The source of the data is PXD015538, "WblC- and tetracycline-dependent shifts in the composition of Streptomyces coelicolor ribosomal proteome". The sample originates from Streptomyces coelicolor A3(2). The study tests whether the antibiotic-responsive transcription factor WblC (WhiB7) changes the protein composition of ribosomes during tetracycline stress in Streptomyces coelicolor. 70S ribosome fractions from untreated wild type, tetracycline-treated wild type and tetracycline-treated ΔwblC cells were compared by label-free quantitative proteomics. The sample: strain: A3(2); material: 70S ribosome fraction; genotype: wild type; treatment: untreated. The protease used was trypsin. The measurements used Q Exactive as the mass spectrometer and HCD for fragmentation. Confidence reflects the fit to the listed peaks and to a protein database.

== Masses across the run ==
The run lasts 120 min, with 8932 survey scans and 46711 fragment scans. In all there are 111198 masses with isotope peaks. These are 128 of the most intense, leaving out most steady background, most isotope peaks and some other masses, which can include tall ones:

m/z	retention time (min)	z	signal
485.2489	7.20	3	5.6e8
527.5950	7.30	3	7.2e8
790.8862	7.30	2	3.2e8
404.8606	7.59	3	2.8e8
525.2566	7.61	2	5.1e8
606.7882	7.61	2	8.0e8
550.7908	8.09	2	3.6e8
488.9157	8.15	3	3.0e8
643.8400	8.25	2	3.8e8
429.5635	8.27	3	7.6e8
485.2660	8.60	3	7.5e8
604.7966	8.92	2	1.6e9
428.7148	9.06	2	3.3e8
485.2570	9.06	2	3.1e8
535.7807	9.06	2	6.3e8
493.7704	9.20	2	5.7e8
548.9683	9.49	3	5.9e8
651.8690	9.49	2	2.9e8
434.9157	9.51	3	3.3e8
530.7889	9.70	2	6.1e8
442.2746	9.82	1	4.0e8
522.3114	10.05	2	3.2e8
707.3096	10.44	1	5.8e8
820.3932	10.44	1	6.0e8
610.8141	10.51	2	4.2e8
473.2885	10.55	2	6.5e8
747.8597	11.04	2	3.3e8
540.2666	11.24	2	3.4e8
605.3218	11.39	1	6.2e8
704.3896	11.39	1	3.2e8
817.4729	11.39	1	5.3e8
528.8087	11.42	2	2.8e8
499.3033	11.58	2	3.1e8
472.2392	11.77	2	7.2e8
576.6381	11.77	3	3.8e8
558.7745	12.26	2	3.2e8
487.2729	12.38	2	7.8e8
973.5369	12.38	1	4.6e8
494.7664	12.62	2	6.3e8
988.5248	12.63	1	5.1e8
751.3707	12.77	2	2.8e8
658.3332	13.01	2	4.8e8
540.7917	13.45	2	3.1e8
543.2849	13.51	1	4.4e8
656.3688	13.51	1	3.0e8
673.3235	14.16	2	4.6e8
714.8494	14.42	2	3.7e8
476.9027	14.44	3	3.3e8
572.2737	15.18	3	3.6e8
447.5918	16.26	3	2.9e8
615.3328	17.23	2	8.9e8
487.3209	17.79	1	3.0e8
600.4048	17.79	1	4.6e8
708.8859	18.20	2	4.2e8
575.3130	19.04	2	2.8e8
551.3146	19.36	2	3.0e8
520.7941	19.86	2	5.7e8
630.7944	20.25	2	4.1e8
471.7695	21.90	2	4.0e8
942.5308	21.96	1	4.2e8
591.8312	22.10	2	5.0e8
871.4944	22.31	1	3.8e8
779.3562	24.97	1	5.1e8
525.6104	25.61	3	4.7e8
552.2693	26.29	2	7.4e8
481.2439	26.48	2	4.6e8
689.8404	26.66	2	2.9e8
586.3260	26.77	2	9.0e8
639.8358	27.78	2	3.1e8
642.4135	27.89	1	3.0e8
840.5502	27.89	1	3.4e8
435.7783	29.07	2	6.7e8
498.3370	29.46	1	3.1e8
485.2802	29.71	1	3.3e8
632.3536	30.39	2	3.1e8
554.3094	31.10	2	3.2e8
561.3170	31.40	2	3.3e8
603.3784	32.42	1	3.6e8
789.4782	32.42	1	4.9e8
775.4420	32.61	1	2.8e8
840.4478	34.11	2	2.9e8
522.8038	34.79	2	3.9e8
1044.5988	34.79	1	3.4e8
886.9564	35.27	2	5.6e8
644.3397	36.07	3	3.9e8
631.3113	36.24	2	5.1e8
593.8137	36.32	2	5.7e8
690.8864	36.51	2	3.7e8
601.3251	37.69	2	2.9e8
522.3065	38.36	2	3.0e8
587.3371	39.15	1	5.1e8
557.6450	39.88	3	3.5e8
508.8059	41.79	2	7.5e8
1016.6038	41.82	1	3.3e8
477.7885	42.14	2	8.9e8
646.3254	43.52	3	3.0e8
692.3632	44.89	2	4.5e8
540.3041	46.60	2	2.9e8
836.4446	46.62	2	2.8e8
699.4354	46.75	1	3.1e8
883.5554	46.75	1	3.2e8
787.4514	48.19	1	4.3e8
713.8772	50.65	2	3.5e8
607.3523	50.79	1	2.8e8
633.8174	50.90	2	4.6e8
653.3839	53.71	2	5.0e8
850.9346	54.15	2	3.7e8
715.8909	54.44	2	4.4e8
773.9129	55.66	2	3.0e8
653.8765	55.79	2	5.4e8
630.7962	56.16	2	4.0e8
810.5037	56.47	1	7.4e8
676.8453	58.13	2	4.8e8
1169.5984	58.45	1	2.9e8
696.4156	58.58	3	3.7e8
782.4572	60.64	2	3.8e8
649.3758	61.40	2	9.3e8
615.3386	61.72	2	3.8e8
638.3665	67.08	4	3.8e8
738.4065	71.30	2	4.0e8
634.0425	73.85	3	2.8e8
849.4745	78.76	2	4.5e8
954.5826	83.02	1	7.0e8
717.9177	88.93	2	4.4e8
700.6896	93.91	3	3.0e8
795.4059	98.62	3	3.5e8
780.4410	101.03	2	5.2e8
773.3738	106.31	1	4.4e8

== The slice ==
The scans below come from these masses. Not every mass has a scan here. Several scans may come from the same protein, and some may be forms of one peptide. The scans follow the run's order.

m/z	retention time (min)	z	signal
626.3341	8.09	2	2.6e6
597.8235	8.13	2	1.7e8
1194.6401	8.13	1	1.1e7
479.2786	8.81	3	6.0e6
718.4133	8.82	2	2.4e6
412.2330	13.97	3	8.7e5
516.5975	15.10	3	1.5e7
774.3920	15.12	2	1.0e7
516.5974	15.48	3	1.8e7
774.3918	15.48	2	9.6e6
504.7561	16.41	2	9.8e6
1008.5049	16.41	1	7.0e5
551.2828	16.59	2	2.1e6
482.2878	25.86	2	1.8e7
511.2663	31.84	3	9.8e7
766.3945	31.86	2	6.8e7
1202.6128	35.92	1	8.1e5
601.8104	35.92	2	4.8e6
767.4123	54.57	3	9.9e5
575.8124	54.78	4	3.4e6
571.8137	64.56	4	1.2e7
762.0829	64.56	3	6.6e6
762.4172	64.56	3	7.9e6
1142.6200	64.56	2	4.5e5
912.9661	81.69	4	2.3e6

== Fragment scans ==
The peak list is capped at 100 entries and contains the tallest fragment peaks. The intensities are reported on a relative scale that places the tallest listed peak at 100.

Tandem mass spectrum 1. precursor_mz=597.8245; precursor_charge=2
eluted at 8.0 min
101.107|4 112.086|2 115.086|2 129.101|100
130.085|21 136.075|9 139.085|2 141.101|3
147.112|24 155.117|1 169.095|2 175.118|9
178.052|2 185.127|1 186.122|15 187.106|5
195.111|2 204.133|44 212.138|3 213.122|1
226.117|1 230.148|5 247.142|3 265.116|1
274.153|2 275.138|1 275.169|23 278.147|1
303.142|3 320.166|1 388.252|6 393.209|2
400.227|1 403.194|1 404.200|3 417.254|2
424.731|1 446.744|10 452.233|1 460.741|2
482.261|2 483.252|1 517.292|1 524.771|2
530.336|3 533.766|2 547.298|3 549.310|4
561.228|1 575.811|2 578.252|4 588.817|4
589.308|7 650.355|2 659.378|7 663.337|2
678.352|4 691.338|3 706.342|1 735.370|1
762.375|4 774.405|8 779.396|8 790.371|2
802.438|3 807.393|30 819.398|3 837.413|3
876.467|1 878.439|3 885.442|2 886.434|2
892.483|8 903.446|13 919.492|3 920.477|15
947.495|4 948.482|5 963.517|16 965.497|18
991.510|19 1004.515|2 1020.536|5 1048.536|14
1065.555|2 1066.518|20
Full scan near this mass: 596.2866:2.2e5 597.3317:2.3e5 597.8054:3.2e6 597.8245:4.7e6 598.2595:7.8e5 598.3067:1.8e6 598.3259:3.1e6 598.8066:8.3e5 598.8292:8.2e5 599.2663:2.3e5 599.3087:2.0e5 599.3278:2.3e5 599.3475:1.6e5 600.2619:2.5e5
Explained peaks:
* 147.11 = y(1)
* 204.13 = y(2)
* 275.17 = y(3)
* 388.25 = y(4)
* 517.29 = y(5)
* 802.44 = y(7)
* 965.50 = y(8)
* 483.25 = y(8)++
* 547.30 = y(9)++
* 230.15 = b(2)
* 393.21 = b(3)
* 549.31 = b(4)
* 678.35 = b(5)
* 807.39 = b(6)
* 404.20 = b(6)++
* 920.48 = b(7)
* 460.74 = b(7)++
* 991.51 = b(8)
* 1048.54 = b(9)
* 524.77 = b(9)++
* 129.10 = y(1)-H2O
* 130.09 = y(1)-NH3
* 186.12 = y(2)-H2O
* 187.11 = y(2)-NH3
* 947.50 = y(8)-H2O
* 212.14 = b(2)-H2O
* 213.12 = b(2)-NH3
* 790.37 = b(6)-NH3
* 903.45 = b(7)-NH3
* 452.23 = b(7)-NH3++
* 650.36 = a(5)
* 779.40 = a(6)
* 892.48 = a(7)
* 963.52 = a(8)
* 1020.54 = a(9)
* 588.82 = parent-H2O++
* 589.31 = parent-NH3++
* 185.13 = internal IA
* 578.25 = internal YREE
* 101.11 = immonium K
* 112.09 = immonium R-NH3
* 136.08 = immonium Y
Proposed sequence: TKYREEIAGK (prob. 99%)
Protein: Large ribosomal subunit protein uL5 (rplE, Q9L0C8)
Probably mixed in: KYEDEINKR [z=2] - y(1) 175.12, y(3) 417.25, y(4) 530.34, y(5) 659.38, y(6) 774.41

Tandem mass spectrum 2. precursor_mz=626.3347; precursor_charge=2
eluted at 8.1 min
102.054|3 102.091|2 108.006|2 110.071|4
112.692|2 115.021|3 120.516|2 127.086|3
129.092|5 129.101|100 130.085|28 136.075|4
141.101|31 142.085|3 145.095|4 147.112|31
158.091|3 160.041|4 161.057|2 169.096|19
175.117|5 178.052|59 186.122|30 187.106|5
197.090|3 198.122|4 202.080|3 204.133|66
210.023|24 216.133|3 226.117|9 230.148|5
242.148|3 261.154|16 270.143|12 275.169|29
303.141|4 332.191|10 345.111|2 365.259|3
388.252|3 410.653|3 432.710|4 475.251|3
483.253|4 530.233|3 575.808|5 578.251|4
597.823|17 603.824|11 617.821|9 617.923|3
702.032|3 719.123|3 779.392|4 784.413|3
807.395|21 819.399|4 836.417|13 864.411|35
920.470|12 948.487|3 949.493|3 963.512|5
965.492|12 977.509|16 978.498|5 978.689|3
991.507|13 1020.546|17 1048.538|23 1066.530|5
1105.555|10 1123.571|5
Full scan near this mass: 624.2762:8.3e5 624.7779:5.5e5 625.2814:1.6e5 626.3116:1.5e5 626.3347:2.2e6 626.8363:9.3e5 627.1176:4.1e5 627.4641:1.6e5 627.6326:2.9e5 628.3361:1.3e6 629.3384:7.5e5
Relative to scan 1, the neutral mass is about 57.02 Da heavier. Shared peaks include that scan's y(1), y(2), y(3), y(4), y(8) and y(8)++. Moved by the same mass, divided by the ion's charge: scan 1's b(6) to 864.41, b(6)++ to 432.71, b(7) to 977.51, b(8) to 1048.54, b(9) to 1105.56.
Explained peaks:
* 147.11 = y(1)
* 204.13 = y(2)
* 275.17 = y(3)
* 388.25 = y(4)
* 965.49 = y(8)
* 483.25 = y(8)++
* 575.81 = y(9)++
* 864.41 = b(6)
* 432.71 = b(6)++
* 977.51 = b(7)
* 1048.54 = b(8)
* 1105.56 = b(9)
* 129.10 = y(1)-H2O
* 130.09 = y(1)-NH3
* 186.12 = y(2)-H2O
* 187.11 = y(2)-NH3
* 784.41 = y(7)-H2O
* 270.14 = b(2)-NH3
* 836.42 = a(6)
* 617.82 = parent-NH3++
* 242.15 = internal IAG
* 578.25 = internal YREE
* 102.05 = immonium E
* 136.08 = immonium Y
Proposed sequence: TK(cam)YREEIAGK (prob. 70%); alternatively (cam)-TKYREEIAGK (prob. 5%); alternatively none of these (prob. 25%)
Localization is not certain.
Protein: Large ribosomal subunit protein uL5 (rplE, Q9L0C8), if the peptide is right

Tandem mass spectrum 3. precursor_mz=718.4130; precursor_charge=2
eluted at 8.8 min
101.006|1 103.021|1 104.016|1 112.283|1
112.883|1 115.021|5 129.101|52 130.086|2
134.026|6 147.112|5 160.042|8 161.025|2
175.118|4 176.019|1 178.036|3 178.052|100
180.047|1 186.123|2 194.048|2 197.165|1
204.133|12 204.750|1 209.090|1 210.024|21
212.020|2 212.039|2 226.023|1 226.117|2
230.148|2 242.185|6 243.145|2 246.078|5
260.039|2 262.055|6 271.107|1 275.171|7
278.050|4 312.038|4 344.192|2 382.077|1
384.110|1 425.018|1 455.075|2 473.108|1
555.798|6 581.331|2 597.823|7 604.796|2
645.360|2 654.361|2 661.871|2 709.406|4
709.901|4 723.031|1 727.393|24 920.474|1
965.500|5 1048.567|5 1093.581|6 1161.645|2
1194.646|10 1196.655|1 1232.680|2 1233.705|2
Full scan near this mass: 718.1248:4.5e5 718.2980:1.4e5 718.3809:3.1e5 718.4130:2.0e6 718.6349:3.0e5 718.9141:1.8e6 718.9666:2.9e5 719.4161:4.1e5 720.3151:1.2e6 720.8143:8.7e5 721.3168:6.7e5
Against scan 1, this peptide measures about 241.18 Da heavier. The peaks in common include scan 1's y(1), y(2), y(3) and y(8). Shifted by that mass, divided by the ion's charge: that scan's b(6) to 1048.57 (b(8) here), b(7) to 1161.65 (b(9) here), b(7)++ to 581.33 (b(9)++ here), b(8) to 1232.68 (b(10) here), b(9)++ to 645.36 (b(11)++ here).
Explained peaks:
* 147.11 = y(1)
* 204.13 = y(2)
* 275.17 = y(3)
* 965.50 = y(8)
* 1093.58 = y(9)
* 1194.65 = y(10)
* 597.82 = y(10)++
* 661.87 = y(11)++
* 242.19 = b(2)
* 1048.57 = b(8)
* 1161.65 = b(9)
* 581.33 = b(9)++
* 1232.68 = b(10)
* 645.36 = b(11)++
* 129.10 = y(1)-H2O
* 130.09 = y(1)-NH3
* 186.12 = y(2)-H2O
* 709.41 = parent-H2O++
* 709.90 = parent-NH3++
Proposed sequence: LKTKYREEIAGK (prob. 99%)
Protein: Large ribosomal subunit protein uL5 (rplE, Q9L0C8)

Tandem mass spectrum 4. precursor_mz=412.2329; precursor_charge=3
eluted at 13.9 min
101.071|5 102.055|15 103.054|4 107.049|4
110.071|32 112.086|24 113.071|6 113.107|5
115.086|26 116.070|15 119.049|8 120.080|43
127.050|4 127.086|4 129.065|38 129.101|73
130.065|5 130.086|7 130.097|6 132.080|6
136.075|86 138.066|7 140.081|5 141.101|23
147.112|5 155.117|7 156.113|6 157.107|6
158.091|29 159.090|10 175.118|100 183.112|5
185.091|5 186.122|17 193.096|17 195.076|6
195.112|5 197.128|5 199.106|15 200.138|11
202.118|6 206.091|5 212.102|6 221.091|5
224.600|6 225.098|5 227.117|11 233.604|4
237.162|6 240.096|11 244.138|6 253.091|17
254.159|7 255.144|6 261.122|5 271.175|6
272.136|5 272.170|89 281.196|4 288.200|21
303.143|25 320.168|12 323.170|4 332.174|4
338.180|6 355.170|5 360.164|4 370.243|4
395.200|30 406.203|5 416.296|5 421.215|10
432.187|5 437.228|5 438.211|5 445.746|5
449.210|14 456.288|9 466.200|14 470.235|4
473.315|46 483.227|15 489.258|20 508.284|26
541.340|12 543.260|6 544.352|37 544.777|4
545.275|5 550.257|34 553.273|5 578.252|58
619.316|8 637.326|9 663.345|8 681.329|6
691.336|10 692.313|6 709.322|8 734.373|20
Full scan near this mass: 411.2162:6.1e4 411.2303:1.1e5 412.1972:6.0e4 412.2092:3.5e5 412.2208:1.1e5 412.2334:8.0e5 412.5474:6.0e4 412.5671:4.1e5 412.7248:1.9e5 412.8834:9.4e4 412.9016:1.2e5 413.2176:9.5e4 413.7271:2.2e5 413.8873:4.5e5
Explained peaks:
* 175.12 = y(1)
* 288.20 = y(2)
* 416.30 = y(3)
* 473.32 = y(4)
* 237.16 = y(4)++
* 544.35 = y(5)
* 320.17 = b(2)
* 449.21 = b(3)
* 578.25 = b(4)
* 691.34 = b(5)
* 157.11 = y(1)-H2O
* 158.09 = y(1)-NH3
* 271.18 = y(2)-NH3
* 200.14 = y(3)-NH3++
* 456.29 = y(4)-NH3
* 303.14 = b(2)-NH3
* 432.19 = b(3)-NH3
* 421.22 = a(3)
* 550.26 = a(4)
* 663.35 = a(5)
* 370.24 = internal IAGK
* 102.06 = immonium E
* 112.09 = immonium R-NH3
* 136.08 = immonium Y
Proposed sequence: YREEIAGKLR (prob. 99%)
Protein: Large ribosomal subunit protein uL5 (rplE, Q9L0C8)
Probably mixed in: EQSRPELGYR [z=3] - y(2) 338.18, y(3) 395.20, y(4) 508.28, y(5) 637.33, y(6) 734.37

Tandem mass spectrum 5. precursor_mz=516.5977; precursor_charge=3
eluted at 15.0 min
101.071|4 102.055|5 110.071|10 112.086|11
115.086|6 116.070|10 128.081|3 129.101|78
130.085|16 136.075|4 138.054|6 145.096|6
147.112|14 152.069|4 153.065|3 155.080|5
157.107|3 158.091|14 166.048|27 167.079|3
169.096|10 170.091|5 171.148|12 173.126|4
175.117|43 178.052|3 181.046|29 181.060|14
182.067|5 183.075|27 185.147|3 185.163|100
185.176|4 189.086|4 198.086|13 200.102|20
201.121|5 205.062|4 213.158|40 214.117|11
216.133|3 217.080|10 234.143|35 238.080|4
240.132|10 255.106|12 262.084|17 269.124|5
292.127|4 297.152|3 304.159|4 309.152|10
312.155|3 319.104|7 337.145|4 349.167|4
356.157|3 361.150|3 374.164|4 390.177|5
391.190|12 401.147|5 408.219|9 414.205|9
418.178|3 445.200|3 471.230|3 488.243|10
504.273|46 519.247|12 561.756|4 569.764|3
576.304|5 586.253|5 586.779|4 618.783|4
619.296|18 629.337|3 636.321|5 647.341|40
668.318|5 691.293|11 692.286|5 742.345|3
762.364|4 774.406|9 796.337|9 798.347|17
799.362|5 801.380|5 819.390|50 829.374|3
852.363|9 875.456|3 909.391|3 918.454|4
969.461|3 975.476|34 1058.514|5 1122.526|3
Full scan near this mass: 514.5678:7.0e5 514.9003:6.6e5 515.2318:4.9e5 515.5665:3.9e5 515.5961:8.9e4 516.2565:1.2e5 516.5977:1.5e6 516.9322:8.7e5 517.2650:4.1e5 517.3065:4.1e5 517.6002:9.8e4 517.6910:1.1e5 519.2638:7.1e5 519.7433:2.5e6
Explained peaks:
* 147.11 = y(1)
* 234.14 = y(2)
* 349.17 = y(3)
* 576.30 = y(5)
* 647.34 = y(6)
* 762.36 = y(7)
* 819.39 = y(8)
* 918.45 = y(9)
* 975.48 = y(10)
* 488.24 = y(10)++
* 1122.53 = y(11)
* 561.76 = y(11)++
* 618.78 = y(12)++
* 668.32 = y(13)++
* 213.16 = b(2)
* 129.10 = y(1)-H2O
* 130.09 = y(1)-NH3
* 216.13 = y(2)-H2O
* 629.34 = y(6)-H2O
* 801.38 = y(8)-H2O
* 1058.51 = y(11)-CH4SO
* 586.78 = y(12)-CH4SO++
* 185.16 = a(2)
* 214.12 = internal GVG
* 319.10 = internal NM(ox)G
* 361.15 = internal VNM(ox)
* 414.21 = internal DAAR
* 112.09 = immonium R-NH3
Proposed sequence: IVVNM(ox)GVGDAARDSK (prob. 99%)
Protein: Large ribosomal subunit protein uL5 (rplE, Q9L0C8)

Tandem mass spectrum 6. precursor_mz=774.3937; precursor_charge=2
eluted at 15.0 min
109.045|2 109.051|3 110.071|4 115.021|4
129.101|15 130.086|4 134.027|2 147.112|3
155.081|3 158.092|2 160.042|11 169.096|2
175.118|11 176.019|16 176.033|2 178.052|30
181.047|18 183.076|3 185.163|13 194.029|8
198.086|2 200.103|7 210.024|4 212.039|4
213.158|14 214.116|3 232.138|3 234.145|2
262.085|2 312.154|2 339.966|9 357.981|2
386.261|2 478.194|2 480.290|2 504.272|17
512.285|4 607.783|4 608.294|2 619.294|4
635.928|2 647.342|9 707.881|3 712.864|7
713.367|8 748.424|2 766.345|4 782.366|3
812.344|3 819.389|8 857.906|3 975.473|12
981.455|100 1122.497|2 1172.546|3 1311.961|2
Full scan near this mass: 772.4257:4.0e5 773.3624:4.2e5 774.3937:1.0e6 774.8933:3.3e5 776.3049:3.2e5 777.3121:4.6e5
Same neutral mass as scan 5, at another charge and at about the same time. Shared peaks include that scan's b(2), y(1), y(2), y(6), y(8) and y(10).
Explained peaks:
* 147.11 = y(1)
* 234.15 = y(2)
* 647.34 = y(6)
* 819.39 = y(8)
* 975.47 = y(10)
* 213.16 = b(2)
* 129.10 = y(1)-H2O
* 130.09 = y(1)-NH3
* 185.16 = a(2)
Proposed sequence: IVVNM(ox)GVGDAARDSK (prob. 90%)
Protein: Large ribosomal subunit protein uL5 (rplE, Q9L0C8)

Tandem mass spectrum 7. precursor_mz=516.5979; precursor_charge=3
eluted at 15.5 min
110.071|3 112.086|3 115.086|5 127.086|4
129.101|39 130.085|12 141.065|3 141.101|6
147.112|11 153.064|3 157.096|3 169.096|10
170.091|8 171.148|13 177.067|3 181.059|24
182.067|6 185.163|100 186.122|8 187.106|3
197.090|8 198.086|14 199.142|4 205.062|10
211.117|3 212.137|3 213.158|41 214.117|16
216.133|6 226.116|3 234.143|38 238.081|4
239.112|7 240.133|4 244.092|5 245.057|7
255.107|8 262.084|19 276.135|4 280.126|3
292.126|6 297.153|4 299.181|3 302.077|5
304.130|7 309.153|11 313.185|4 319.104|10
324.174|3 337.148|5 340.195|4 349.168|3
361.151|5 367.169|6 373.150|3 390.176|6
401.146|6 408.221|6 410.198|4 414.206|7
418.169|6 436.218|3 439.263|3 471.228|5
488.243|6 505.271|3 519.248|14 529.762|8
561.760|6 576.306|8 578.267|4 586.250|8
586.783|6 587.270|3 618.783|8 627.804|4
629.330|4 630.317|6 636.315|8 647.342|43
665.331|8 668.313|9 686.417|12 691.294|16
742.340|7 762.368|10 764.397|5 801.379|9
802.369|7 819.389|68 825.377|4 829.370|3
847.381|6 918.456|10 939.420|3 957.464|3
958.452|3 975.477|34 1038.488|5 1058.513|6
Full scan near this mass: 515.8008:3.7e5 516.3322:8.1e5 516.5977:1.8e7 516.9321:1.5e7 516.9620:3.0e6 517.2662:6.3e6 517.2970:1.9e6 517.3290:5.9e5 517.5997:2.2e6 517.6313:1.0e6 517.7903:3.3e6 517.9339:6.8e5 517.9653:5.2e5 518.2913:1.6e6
The same precursor as scan 5. Shared peaks include scan 5's y(7), y(8), y(9), y(10), y(10)++, y(11)++, y(12)++ and y(13)++.
Explained peaks:
* 147.11 = y(1)
* 234.14 = y(2)
* 349.17 = y(3)
* 505.27 = y(4)
* 576.31 = y(5)
* 647.34 = y(6)
* 324.17 = y(6)++
* 762.37 = y(7)
* 819.39 = y(8)
* 410.20 = y(8)++
* 918.46 = y(9)
* 975.48 = y(10)
* 488.24 = y(10)++
* 561.76 = y(11)++
* 618.78 = y(12)++
* 668.31 = y(13)++
* 213.16 = b(2)
* 630.32 = b(6)
* 129.10 = y(1)-H2O
* 130.09 = y(1)-NH3
* 216.13 = y(2)-H2O
* 629.33 = y(6)-H2O
* 801.38 = y(8)-H2O
* 802.37 = y(8)-NH3
* 957.46 = y(10)-H2O
* 958.45 = y(10)-NH3
* 1058.51 = y(11)-CH4SO
* 529.76 = y(11)-CH4SO++
* 586.78 = y(12)-CH4SO++
* 636.32 = y(13)-CH4SO++
* 185.16 = a(2)
* 157.10 = internal GV
* 171.15 = internal VV-CO
* 177.07 = internal M(ox)G-CO
* 186.12 = internal VN-CO
* 199.14 = internal VV
* 205.06 = internal M(ox)G
* 214.12 = internal VN
* 244.09 = internal GDA
* 262.08 = internal NM(ox)
* 299.18 = internal AAR
* 304.13 = internal M(ox)GV
* 313.19 = internal VVN
* 319.10 = internal NM(ox)G
* 361.15 = internal VNM(ox)
* 414.21 = internal DAAR
* 418.17 = internal VNM(ox)G
* 112.09 = immonium R-NH3
Proposed sequence: IVVNM(ox)GVGDAARDSK (prob. 99%)
Protein: Large ribosomal subunit protein uL5 (rplE, Q9L0C8)

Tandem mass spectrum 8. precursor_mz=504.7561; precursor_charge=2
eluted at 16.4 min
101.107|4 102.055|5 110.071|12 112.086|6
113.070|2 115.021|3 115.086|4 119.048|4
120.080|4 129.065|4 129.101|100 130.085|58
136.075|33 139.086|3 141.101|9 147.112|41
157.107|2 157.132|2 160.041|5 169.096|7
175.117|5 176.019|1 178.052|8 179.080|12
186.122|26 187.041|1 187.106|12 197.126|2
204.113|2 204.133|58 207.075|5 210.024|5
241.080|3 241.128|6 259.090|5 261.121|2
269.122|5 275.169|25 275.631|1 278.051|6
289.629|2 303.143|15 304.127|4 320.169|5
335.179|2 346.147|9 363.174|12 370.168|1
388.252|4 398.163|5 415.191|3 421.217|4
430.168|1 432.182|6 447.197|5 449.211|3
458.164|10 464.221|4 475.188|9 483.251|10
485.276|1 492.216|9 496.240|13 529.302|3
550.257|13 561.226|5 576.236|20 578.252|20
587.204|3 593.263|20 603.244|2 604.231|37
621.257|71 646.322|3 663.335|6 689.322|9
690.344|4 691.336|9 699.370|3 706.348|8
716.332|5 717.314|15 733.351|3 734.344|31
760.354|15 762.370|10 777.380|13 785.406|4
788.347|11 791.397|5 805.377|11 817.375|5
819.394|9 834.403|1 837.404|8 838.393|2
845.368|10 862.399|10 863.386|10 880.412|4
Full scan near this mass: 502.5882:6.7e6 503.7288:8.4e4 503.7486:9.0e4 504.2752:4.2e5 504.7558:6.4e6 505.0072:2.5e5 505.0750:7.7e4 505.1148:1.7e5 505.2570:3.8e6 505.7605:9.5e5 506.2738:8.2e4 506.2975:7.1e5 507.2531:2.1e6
Against scan 1, the neutral mass is about 186.14 Da lighter. Recurring here: scan 1's y(1), y(2), y(3) and y(4). Shifted by that mass: scan 1's b(3) to 207.08 (b(1) here), b(4) to 363.17 (b(2) here), b(5) to 492.22 (b(3) here), b(6) to 621.26 (b(4) here), b(7) to 734.34 (b(5) here).
Explained peaks:
* 147.11 = y(1)
* 204.13 = y(2)
* 275.17 = y(3)
* 388.25 = y(4)
* 207.08 = b(1)
* 363.17 = b(2)
* 492.22 = b(3)
* 621.26 = b(4)
* 734.34 = b(5)
* 805.38 = b(6)
* 862.40 = b(7)
* 129.10 = y(1)-H2O
* 130.09 = y(1)-NH3
* 186.12 = y(2)-H2O
* 187.11 = y(2)-NH3
* 785.41 = y(7)-NH3
* 346.15 = b(2)-NH3
* 475.19 = b(3)-NH3
* 603.24 = b(4)-H2O
* 604.23 = b(4)-NH3
* 716.33 = b(5)-H2O
* 717.31 = b(5)-NH3
* 788.35 = b(6)-NH3
* 845.37 = b(7)-NH3
* 179.08 = a(1)
* 335.18 = a(2)
* 464.22 = a(3)
* 593.26 = a(4)
* 706.35 = a(5)
* 777.38 = a(6)
* 834.40 = a(7)
* 496.24 = parent-NH3++
* 129.07 = internal AG
* 241.08 = internal EE-H2O
* 259.09 = internal EE
* 415.19 = internal REE
* 101.11 = immonium K
* 102.06 = immonium E
* 112.09 = immonium R-NH3
* 136.08 = immonium Y
Proposed sequence: (carb)-YREEIAGK (prob. 90%)
Protein: Large ribosomal subunit protein uL5 (rplE, Q9L0C8)

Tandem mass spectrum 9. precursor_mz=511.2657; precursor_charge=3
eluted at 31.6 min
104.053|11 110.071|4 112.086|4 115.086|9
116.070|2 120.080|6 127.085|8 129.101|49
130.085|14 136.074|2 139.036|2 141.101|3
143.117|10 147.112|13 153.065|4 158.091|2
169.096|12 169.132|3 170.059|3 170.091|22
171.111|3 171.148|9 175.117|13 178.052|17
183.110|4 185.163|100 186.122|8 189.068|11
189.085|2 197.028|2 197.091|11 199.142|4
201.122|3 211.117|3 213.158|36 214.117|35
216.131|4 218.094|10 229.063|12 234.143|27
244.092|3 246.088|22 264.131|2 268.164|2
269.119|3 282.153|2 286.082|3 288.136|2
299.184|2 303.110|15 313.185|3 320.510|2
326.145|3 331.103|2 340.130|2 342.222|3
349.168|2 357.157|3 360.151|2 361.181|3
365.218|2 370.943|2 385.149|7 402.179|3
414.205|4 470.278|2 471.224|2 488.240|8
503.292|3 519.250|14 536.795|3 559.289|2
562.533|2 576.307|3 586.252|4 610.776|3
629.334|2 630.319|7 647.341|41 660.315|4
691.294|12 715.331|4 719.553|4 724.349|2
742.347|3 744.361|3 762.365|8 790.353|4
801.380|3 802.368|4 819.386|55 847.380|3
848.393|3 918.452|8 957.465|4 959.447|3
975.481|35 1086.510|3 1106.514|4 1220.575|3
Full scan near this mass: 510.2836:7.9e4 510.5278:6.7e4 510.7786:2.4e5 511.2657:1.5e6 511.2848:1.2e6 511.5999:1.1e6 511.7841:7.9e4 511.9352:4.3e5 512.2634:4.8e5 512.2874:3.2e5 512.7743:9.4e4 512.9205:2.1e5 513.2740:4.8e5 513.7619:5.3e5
Compared with scan 5, the neutral mass is about 16.00 Da lighter. Shared peaks include that scan's y(3), y(5), y(6), y(7), y(8), y(9), y(10) and y(10)++. Moved by the same mass, divided by the ion's charge: that scan's y(11) to 1106.51, y(12)++ to 610.78, y(13)++ to 660.32.
Explained peaks:
* 147.11 = y(1)
* 234.14 = y(2)
* 349.17 = y(3)
* 576.31 = y(5)
* 647.34 = y(6)
* 762.37 = y(7)
* 819.39 = y(8)
* 918.45 = y(9)
* 975.48 = y(10)
* 488.24 = y(10)++
* 1106.51 = y(11)
* 610.78 = y(12)++
* 660.32 = y(13)++
* 213.16 = b(2)
* 129.10 = y(1)-H2O
* 130.09 = y(1)-NH3
* 216.13 = y(2)-H2O
* 629.33 = y(6)-H2O
* 630.32 = y(6)-NH3
* 744.36 = y(7)-H2O
* 801.38 = y(8)-H2O
* 802.37 = y(8)-NH3
* 957.47 = y(10)-H2O
* 185.16 = a(2)
* 171.15 = internal VV-CO
* 186.12 = internal VN-CO
* 189.07 = internal MG
* 199.14 = internal VV
* 214.12 = internal VN
* 218.09 = internal NM-CO
* 244.09 = internal GDA
* 246.09 = internal NM
* 288.14 = internal MGV
* 303.11 = internal NMG
* 313.19 = internal VVN
* 402.18 = internal VNMG
* 414.21 = internal DAAR
* 104.05 = immonium M
* 112.09 = immonium R-NH3
Proposed sequence: IVVNMGVGDAARDSK (prob. 99%)
Protein: Large ribosomal subunit protein uL5 (rplE, Q9L0C8)

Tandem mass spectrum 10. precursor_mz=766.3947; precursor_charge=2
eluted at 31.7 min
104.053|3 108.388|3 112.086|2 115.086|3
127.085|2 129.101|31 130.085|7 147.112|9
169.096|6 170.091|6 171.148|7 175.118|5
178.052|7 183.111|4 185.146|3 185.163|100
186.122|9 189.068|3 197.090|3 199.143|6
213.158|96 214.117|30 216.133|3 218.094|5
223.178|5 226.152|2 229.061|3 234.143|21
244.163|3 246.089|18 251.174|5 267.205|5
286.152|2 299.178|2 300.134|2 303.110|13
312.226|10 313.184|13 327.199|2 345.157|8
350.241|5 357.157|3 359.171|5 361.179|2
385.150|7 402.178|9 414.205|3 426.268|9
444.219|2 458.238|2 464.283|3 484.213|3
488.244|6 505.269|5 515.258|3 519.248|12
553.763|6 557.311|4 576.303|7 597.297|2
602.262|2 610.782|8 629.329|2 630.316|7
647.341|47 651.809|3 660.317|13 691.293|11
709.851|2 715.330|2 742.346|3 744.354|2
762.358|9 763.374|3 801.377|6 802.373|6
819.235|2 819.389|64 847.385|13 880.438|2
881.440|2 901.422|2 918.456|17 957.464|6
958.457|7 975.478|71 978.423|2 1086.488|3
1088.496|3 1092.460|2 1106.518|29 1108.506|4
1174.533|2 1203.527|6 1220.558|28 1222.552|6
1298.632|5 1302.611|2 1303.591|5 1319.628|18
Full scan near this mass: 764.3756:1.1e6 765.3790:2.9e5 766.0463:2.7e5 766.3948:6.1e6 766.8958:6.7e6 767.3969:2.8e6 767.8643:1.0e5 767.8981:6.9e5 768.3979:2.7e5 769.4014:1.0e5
Same neutral mass as scan 9, at another charge and at about the same time. Shared peaks include scan 9's y(6), y(8), y(9), y(10), y(10)++, y(11), y(12)++ and y(13)++.
Explained peaks:
* 147.11 = y(1)
* 234.14 = y(2)
* 505.27 = y(4)
* 576.30 = y(5)
* 647.34 = y(6)
* 819.39 = y(8)
* 918.46 = y(9)
* 975.48 = y(10)
* 488.24 = y(10)++
* 1106.52 = y(11)
* 553.76 = y(11)++
* 1220.56 = y(12)
* 610.78 = y(12)++
* 1319.63 = y(13)
* 660.32 = y(13)++
* 709.85 = y(14)++
* 213.16 = b(2)
* 312.23 = b(3)
* 426.27 = b(4)
* 557.31 = b(5)
* 1298.63 = b(13)
* 129.10 = y(1)-H2O
* 130.09 = y(1)-NH3
* 216.13 = y(2)-H2O
* 629.33 = y(6)-H2O
* 630.32 = y(6)-NH3
* 744.35 = y(7)-H2O
* 801.38 = y(8)-H2O
* 901.42 = y(9)-NH3
* 957.46 = y(10)-H2O
* 958.46 = y(10)-NH3
* 1203.53 = y(12)-NH3
* 1302.61 = y(13)-NH3
* 651.81 = y(13)-NH3++
* 597.30 = b(6)-NH3
* 185.16 = a(2)
* 171.15 = internal VV-CO
* 186.12 = internal VN-CO
* 189.07 = internal MG
* 199.14 = internal VV
* 214.12 = internal VN
* 218.09 = internal NM-CO
* 246.09 = internal NM
* 299.18 = internal AAR
* 303.11 = internal NMG
* 313.18 = internal VVN
* 345.16 = internal VNM
* 402.18 = internal VNMG
* 414.21 = internal DAAR
* 104.05 = immonium M
* 112.09 = immonium R-NH3
Proposed sequence: IVVNMGVGDAARDSK (prob. 99%)
Protein: Large ribosomal subunit protein uL5 (rplE, Q9L0C8)

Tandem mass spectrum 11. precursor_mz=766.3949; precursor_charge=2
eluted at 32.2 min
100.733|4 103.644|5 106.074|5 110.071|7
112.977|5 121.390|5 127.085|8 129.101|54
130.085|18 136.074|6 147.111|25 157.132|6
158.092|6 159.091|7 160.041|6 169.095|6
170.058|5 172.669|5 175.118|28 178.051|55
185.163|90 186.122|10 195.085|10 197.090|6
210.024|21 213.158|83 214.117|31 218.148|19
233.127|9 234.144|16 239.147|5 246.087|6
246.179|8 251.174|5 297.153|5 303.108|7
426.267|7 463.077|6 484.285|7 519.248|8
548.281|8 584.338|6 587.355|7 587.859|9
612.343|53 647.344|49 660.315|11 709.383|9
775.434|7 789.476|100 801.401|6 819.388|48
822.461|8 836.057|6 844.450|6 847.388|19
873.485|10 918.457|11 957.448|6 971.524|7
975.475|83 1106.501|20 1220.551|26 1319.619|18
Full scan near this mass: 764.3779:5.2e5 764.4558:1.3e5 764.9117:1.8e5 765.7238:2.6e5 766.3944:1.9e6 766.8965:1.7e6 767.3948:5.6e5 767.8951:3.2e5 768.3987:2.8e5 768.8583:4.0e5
Same neutral mass as scan 9, in a different charge state. Shared peaks include that scan's b(2), y(1), y(2), y(6), y(8), y(9), y(10) and y(13)++.
Explained peaks:
* 147.11 = y(1)
* 234.14 = y(2)
* 647.34 = y(6)
* 819.39 = y(8)
* 918.46 = y(9)
* 975.48 = y(10)
* 1220.55 = y(12)
* 1319.62 = y(13)
* 660.32 = y(13)++
* 213.16 = b(2)
* 426.27 = b(4)
* 129.10 = y(1)-H2O
* 130.09 = y(1)-NH3
* 185.16 = a(2)
* 186.12 = internal VN-CO
* 214.12 = internal VN
* 246.09 = internal NM
* 303.11 = internal NMG
Proposed sequence: IVVNMGVGDAARDSK (prob. 99%)
Protein: Large ribosomal subunit protein uL5 (rplE, Q9L0C8)

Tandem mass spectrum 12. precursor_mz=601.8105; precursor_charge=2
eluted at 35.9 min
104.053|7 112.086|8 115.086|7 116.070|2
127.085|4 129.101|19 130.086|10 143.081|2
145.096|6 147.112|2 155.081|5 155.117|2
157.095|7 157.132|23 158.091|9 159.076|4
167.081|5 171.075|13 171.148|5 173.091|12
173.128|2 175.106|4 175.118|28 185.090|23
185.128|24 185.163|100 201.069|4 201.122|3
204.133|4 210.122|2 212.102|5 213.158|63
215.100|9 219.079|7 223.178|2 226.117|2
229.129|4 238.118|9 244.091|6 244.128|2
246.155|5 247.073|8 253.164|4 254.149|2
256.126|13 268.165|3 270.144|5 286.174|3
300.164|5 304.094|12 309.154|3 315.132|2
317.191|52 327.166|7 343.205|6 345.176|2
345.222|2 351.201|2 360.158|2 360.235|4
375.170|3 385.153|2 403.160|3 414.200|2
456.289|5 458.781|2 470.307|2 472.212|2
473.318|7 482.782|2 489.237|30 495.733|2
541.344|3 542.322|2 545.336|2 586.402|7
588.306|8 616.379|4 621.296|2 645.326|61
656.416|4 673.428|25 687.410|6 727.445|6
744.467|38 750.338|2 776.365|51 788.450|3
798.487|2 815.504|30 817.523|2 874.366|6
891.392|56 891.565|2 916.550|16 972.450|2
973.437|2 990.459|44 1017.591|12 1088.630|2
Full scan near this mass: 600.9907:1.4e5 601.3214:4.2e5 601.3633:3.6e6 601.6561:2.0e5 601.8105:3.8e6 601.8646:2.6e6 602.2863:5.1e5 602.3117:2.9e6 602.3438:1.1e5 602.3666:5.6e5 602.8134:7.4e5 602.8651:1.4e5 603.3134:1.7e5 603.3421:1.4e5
Relative to scan 10, this peptide measures about 329.17 Da lighter. Shared peaks include scan 10's b(2). Moved by the same mass, divided by the ion's charge: scan 10's y(12) to 891.39 (y(9) here), y(13) to 990.46 (y(10) here), y(13)++ to 495.73 (y(10)++ here).
Explained peaks:
* 175.12 = y(1)
* 246.16 = y(2)
* 317.19 = y(3)
* 489.24 = y(5)
* 588.31 = y(6)
* 645.33 = y(7)
* 776.37 = y(8)
* 891.39 = y(9)
* 990.46 = y(10)
* 495.73 = y(10)++
* 213.16 = b(2)
* 158.09 = y(1)-NH3
* 229.13 = y(2)-NH3
* 300.16 = y(3)-NH3
* 472.21 = y(5)-NH3
* 874.37 = y(9)-NH3
* 972.45 = y(10)-H2O
* 973.44 = y(10)-NH3
* 185.16 = a(2)
* 115.09 = internal AA-CO
* 129.10 = internal GV-CO
* 143.08 = internal AA
* 157.10 = internal GV
* 215.10 = internal VN(deam)
* 219.08 = internal N(deam)M-CO
* 244.09 = internal GDA
* 247.07 = internal N(deam)M
* 304.09 = internal N(deam)MG
* 403.16 = internal VN(deam)MG
* 104.05 = immonium M
* 112.09 = immonium R-NH3
Proposed sequence: IVVN(deam)MGVGDAAR (prob. 99%)
Protein: Large ribosomal subunit protein uL5 (rplE, Q9L0C8)

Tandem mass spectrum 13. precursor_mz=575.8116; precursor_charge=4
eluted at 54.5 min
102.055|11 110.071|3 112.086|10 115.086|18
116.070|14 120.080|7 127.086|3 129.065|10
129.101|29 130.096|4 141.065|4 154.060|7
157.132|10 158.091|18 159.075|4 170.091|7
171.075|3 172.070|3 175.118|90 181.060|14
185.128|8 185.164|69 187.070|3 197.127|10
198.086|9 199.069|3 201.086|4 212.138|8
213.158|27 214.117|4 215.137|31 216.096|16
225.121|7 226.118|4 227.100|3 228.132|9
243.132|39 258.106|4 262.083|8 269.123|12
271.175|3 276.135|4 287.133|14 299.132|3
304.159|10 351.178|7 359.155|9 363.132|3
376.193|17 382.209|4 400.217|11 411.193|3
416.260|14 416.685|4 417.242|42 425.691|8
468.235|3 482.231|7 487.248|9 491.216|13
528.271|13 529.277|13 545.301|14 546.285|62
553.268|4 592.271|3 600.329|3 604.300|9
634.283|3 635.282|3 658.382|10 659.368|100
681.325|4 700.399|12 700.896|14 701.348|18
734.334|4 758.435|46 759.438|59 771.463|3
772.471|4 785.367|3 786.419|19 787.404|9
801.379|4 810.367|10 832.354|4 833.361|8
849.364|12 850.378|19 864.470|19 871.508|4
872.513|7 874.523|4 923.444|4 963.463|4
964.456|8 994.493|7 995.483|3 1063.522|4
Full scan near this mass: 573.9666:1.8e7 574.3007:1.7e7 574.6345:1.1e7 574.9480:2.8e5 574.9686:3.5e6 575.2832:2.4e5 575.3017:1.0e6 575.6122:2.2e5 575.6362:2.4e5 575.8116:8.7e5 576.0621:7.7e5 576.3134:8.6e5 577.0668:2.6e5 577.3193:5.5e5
Relative to scan 7, the neutral mass is about 752.45 Da heavier. Shared peaks include that scan's b(2). Moved by the same mass, divided by the ion's charge: that scan's y(6)++ to 700.40 (y(13)++ here), y(10)++ to 864.47 (y(17)++ here).
Explained peaks:
* 175.12 = y(1)
* 416.26 = y(4)
* 545.30 = y(5)
* 658.38 = y(6)
* 771.46 = y(7)
* 700.40 = y(13)++
* 864.47 = y(17)++
* 213.16 = b(2)
* 786.42 = b(8)
* 701.35 = b(14)++
* 158.09 = y(1)-NH3
* 271.18 = y(2)-NH3
* 528.27 = y(5)-NH3
* 185.16 = a(2)
* 214.12 = internal GVG
* 258.11 = internal DAA
* 102.06 = immonium E
* 112.09 = immonium R-NH3
* 700.90 = y(13)++ iso1
Proposed sequence: IVVNM(ox)GVGDAARDSKLIEGAIR (prob. 90%)
Protein: Large ribosomal subunit protein uL5 (rplE, Q9L0C8)

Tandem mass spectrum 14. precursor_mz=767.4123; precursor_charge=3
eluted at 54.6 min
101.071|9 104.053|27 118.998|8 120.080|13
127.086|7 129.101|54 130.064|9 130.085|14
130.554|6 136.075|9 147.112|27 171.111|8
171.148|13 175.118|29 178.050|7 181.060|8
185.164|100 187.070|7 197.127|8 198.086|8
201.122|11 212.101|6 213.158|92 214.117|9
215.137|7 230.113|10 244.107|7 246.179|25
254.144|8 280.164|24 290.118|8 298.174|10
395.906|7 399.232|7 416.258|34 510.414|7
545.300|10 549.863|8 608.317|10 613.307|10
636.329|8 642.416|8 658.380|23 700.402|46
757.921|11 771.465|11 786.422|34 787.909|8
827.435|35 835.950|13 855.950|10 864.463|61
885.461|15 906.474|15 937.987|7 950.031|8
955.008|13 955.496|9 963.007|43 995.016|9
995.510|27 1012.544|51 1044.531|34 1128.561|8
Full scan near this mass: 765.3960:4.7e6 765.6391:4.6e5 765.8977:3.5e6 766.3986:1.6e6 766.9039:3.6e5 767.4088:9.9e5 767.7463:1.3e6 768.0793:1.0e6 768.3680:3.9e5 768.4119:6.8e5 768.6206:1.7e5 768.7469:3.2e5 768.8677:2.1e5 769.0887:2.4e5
The same neutral mass as scan 13, at another charge and at about the same time. Recurring here: that scan's b(8), y(1), y(4), y(5), y(6), y(7), y(13)++ and y(17)++.
Explained peaks:
* 175.12 = y(1)
* 416.26 = y(4)
* 545.30 = y(5)
* 658.38 = y(6)
* 771.47 = y(7)
* 700.40 = y(13)++
* 757.92 = y(14)++
* 835.95 = y(16)++
* 864.46 = y(17)++
* 937.99 = y(18)++
* 995.02 = y(19)++
* 1044.53 = y(20)++
* 213.16 = b(2)
* 786.42 = b(8)
* 399.23 = y(4)-NH3
* 827.44 = y(16)-NH3++
* 855.95 = y(17)-NH3++
* 1012.54 = y(20)-CH4SO++
* 613.31 = b(6)-NH3
* 963.01 = b(19)-NH3++
* 185.16 = a(2)
* 187.07 = internal DA
* 214.12 = internal VN
* 104.05 = immonium M
Proposed sequence: IVVNM(ox)GVGDAARDSKLIEGAIR (prob. 99%)
Protein: Large ribosomal subunit protein uL5 (rplE, Q9L0C8)

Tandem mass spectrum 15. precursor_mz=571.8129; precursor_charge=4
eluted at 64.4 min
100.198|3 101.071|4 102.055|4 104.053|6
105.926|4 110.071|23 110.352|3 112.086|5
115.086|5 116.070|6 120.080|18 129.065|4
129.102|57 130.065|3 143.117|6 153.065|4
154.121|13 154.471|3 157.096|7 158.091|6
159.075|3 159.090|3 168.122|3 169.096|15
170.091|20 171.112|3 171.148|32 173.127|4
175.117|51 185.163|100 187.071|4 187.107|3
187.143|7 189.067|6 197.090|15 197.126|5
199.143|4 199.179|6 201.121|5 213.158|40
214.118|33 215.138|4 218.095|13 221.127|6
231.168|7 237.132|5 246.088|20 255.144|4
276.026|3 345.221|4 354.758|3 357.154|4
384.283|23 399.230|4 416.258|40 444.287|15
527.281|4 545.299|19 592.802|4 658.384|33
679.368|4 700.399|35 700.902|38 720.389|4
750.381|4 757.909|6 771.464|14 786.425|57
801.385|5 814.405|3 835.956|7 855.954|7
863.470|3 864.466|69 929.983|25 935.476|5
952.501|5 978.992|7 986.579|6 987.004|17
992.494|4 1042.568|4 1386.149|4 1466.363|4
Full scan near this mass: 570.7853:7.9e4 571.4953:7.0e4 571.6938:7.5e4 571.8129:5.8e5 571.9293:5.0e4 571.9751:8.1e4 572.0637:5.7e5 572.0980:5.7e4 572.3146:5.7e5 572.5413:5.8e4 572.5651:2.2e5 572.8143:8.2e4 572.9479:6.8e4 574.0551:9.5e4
Compared with scan 14, this peptide measures about 15.99 Da lighter. The peaks in common include scan 14's y(4), y(5), y(6), y(7), y(13)++, y(14)++, y(16)++ and y(17)++. Shifted by that mass, divided by the ion's charge: scan 14's y(18)++ to 929.98, y(19)++ to 987.00.
Explained peaks:
* 175.12 = y(1)
* 416.26 = y(4)
* 545.30 = y(5)
* 658.38 = y(6)
* 771.46 = y(7)
* 986.58 = y(9)
* 700.40 = y(13)++
* 757.91 = y(14)++
* 786.43 = y(15)++
* 835.96 = y(16)++
* 864.47 = y(17)++
* 929.98 = y(18)++
* 987.00 = y(19)++
* 213.16 = b(2)
* 158.09 = y(1)-NH3
* 399.23 = y(4)-NH3
* 855.95 = y(17)-NH3++
* 185.16 = a(2)
* 101.07 = internal GA-CO
* 129.07 = internal GA
* 129.10 = internal GV-CO
* 157.10 = internal GV
* 159.08 = internal DA-CO
* 171.15 = internal VV-CO
* 187.07 = internal DA
* 189.07 = internal MG
* 199.14 = internal VV
* 214.12 = internal VN
* 218.10 = internal NM-CO
* 246.09 = internal NM
* 102.06 = immonium E
* 104.05 = immonium M
* 112.09 = immonium R-NH3
* 700.90 = y(13)++ iso1
Proposed sequence: IVVNMGVGDAARDSKLIEGAIR (prob. 99%)
Protein: Large ribosomal subunit protein uL5 (rplE, Q9L0C8)

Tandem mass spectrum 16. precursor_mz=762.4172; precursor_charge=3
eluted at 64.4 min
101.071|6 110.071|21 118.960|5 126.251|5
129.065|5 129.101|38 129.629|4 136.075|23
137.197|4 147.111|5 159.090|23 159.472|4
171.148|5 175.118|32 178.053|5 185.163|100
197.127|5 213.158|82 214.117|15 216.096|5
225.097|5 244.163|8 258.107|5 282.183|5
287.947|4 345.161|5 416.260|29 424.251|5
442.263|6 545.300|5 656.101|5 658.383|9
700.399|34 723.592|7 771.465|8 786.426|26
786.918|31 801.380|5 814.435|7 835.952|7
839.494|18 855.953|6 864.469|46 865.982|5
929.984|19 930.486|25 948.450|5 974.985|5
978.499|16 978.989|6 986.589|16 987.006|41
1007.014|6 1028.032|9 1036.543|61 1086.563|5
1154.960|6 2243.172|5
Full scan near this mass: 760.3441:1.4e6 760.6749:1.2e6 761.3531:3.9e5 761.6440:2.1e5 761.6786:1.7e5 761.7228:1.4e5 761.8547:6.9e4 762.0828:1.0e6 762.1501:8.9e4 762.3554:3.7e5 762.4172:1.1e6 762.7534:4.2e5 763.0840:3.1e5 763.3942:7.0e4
Explained peaks:
* 175.12 = y(1)
* 416.26 = y(4)
* 545.30 = y(5)
* 658.38 = y(6)
* 771.47 = y(7)
* 986.59 = y(9)
* 700.40 = y(13)++
* 786.43 = y(15)++
* 835.95 = y(16)++
* 864.47 = y(17)++
* 929.98 = y(18)++
* 987.01 = y(19)++
* 1036.54 = y(20)++
* 213.16 = b(2)
* 855.95 = y(17)-NH3++
* 978.50 = y(19)-NH3++
* 1028.03 = y(20)-NH3++
* 185.16 = a(2)
* 101.07 = internal GA-CO
* 129.07 = internal GA
* 214.12 = internal VN
* 258.11 = internal DAA
* 930.49 = y(18)++ iso1
Proposed sequence: IVVNMGVGDAARDSKLIEGAIR via the M+1 peak (prob. 99%)
Protein: Large ribosomal subunit protein uL5 (rplE, Q9L0C8)

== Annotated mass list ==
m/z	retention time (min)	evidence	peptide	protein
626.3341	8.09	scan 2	TK(cam)YREEIAGK (uncertain)	rplE, if the peptide is right
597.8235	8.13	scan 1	TKYREEIAGK	rplE
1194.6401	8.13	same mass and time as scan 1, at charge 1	TKYREEIAGK	rplE
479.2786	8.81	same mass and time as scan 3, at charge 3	LKTKYREEIAGK	rplE
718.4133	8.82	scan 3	LKTKYREEIAGK	rplE
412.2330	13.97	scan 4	YREEIAGKLR	rplE
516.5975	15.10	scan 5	IVVNM(ox)GVGDAARDSK	rplE
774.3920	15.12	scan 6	IVVNM(ox)GVGDAARDSK	rplE
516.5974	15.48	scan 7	IVVNM(ox)GVGDAARDSK	rplE
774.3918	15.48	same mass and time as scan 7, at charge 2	IVVNM(ox)GVGDAARDSK	rplE
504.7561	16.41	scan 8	(carb)-YREEIAGK	rplE
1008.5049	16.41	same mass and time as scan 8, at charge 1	(carb)-YREEIAGK	rplE
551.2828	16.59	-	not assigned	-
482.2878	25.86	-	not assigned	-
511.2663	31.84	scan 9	IVVNMGVGDAARDSK	rplE
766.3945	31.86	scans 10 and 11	IVVNMGVGDAARDSK	rplE
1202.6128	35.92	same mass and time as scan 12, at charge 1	IVVN(deam)MGVGDAAR	rplE
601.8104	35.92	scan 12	IVVN(deam)MGVGDAAR	rplE
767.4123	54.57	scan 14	IVVNM(ox)GVGDAARDSKLIEGAIR	rplE
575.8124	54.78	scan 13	IVVNM(ox)GVGDAARDSKLIEGAIR	rplE
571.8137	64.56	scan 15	IVVNMGVGDAARDSKLIEGAIR	rplE
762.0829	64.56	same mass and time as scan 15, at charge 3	IVVNMGVGDAARDSKLIEGAIR	rplE
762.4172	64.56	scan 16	IVVNMGVGDAARDSKLIEGAIR via the M+1 peak	rplE
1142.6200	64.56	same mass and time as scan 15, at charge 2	IVVNMGVGDAARDSKLIEGAIR	rplE
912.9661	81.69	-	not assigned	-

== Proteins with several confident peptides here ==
- Scans 1, 3, 4, 5, 6, 7, 8, 9, 10, 11, 12, 13, 14, 15 and 16: 7 peptides of Large ribosomal subunit protein uL5 (rplE, Q9L0C8). These scans cover residues 9-22 and 39-60 of its 185 residues. Scan 2 may belong here too.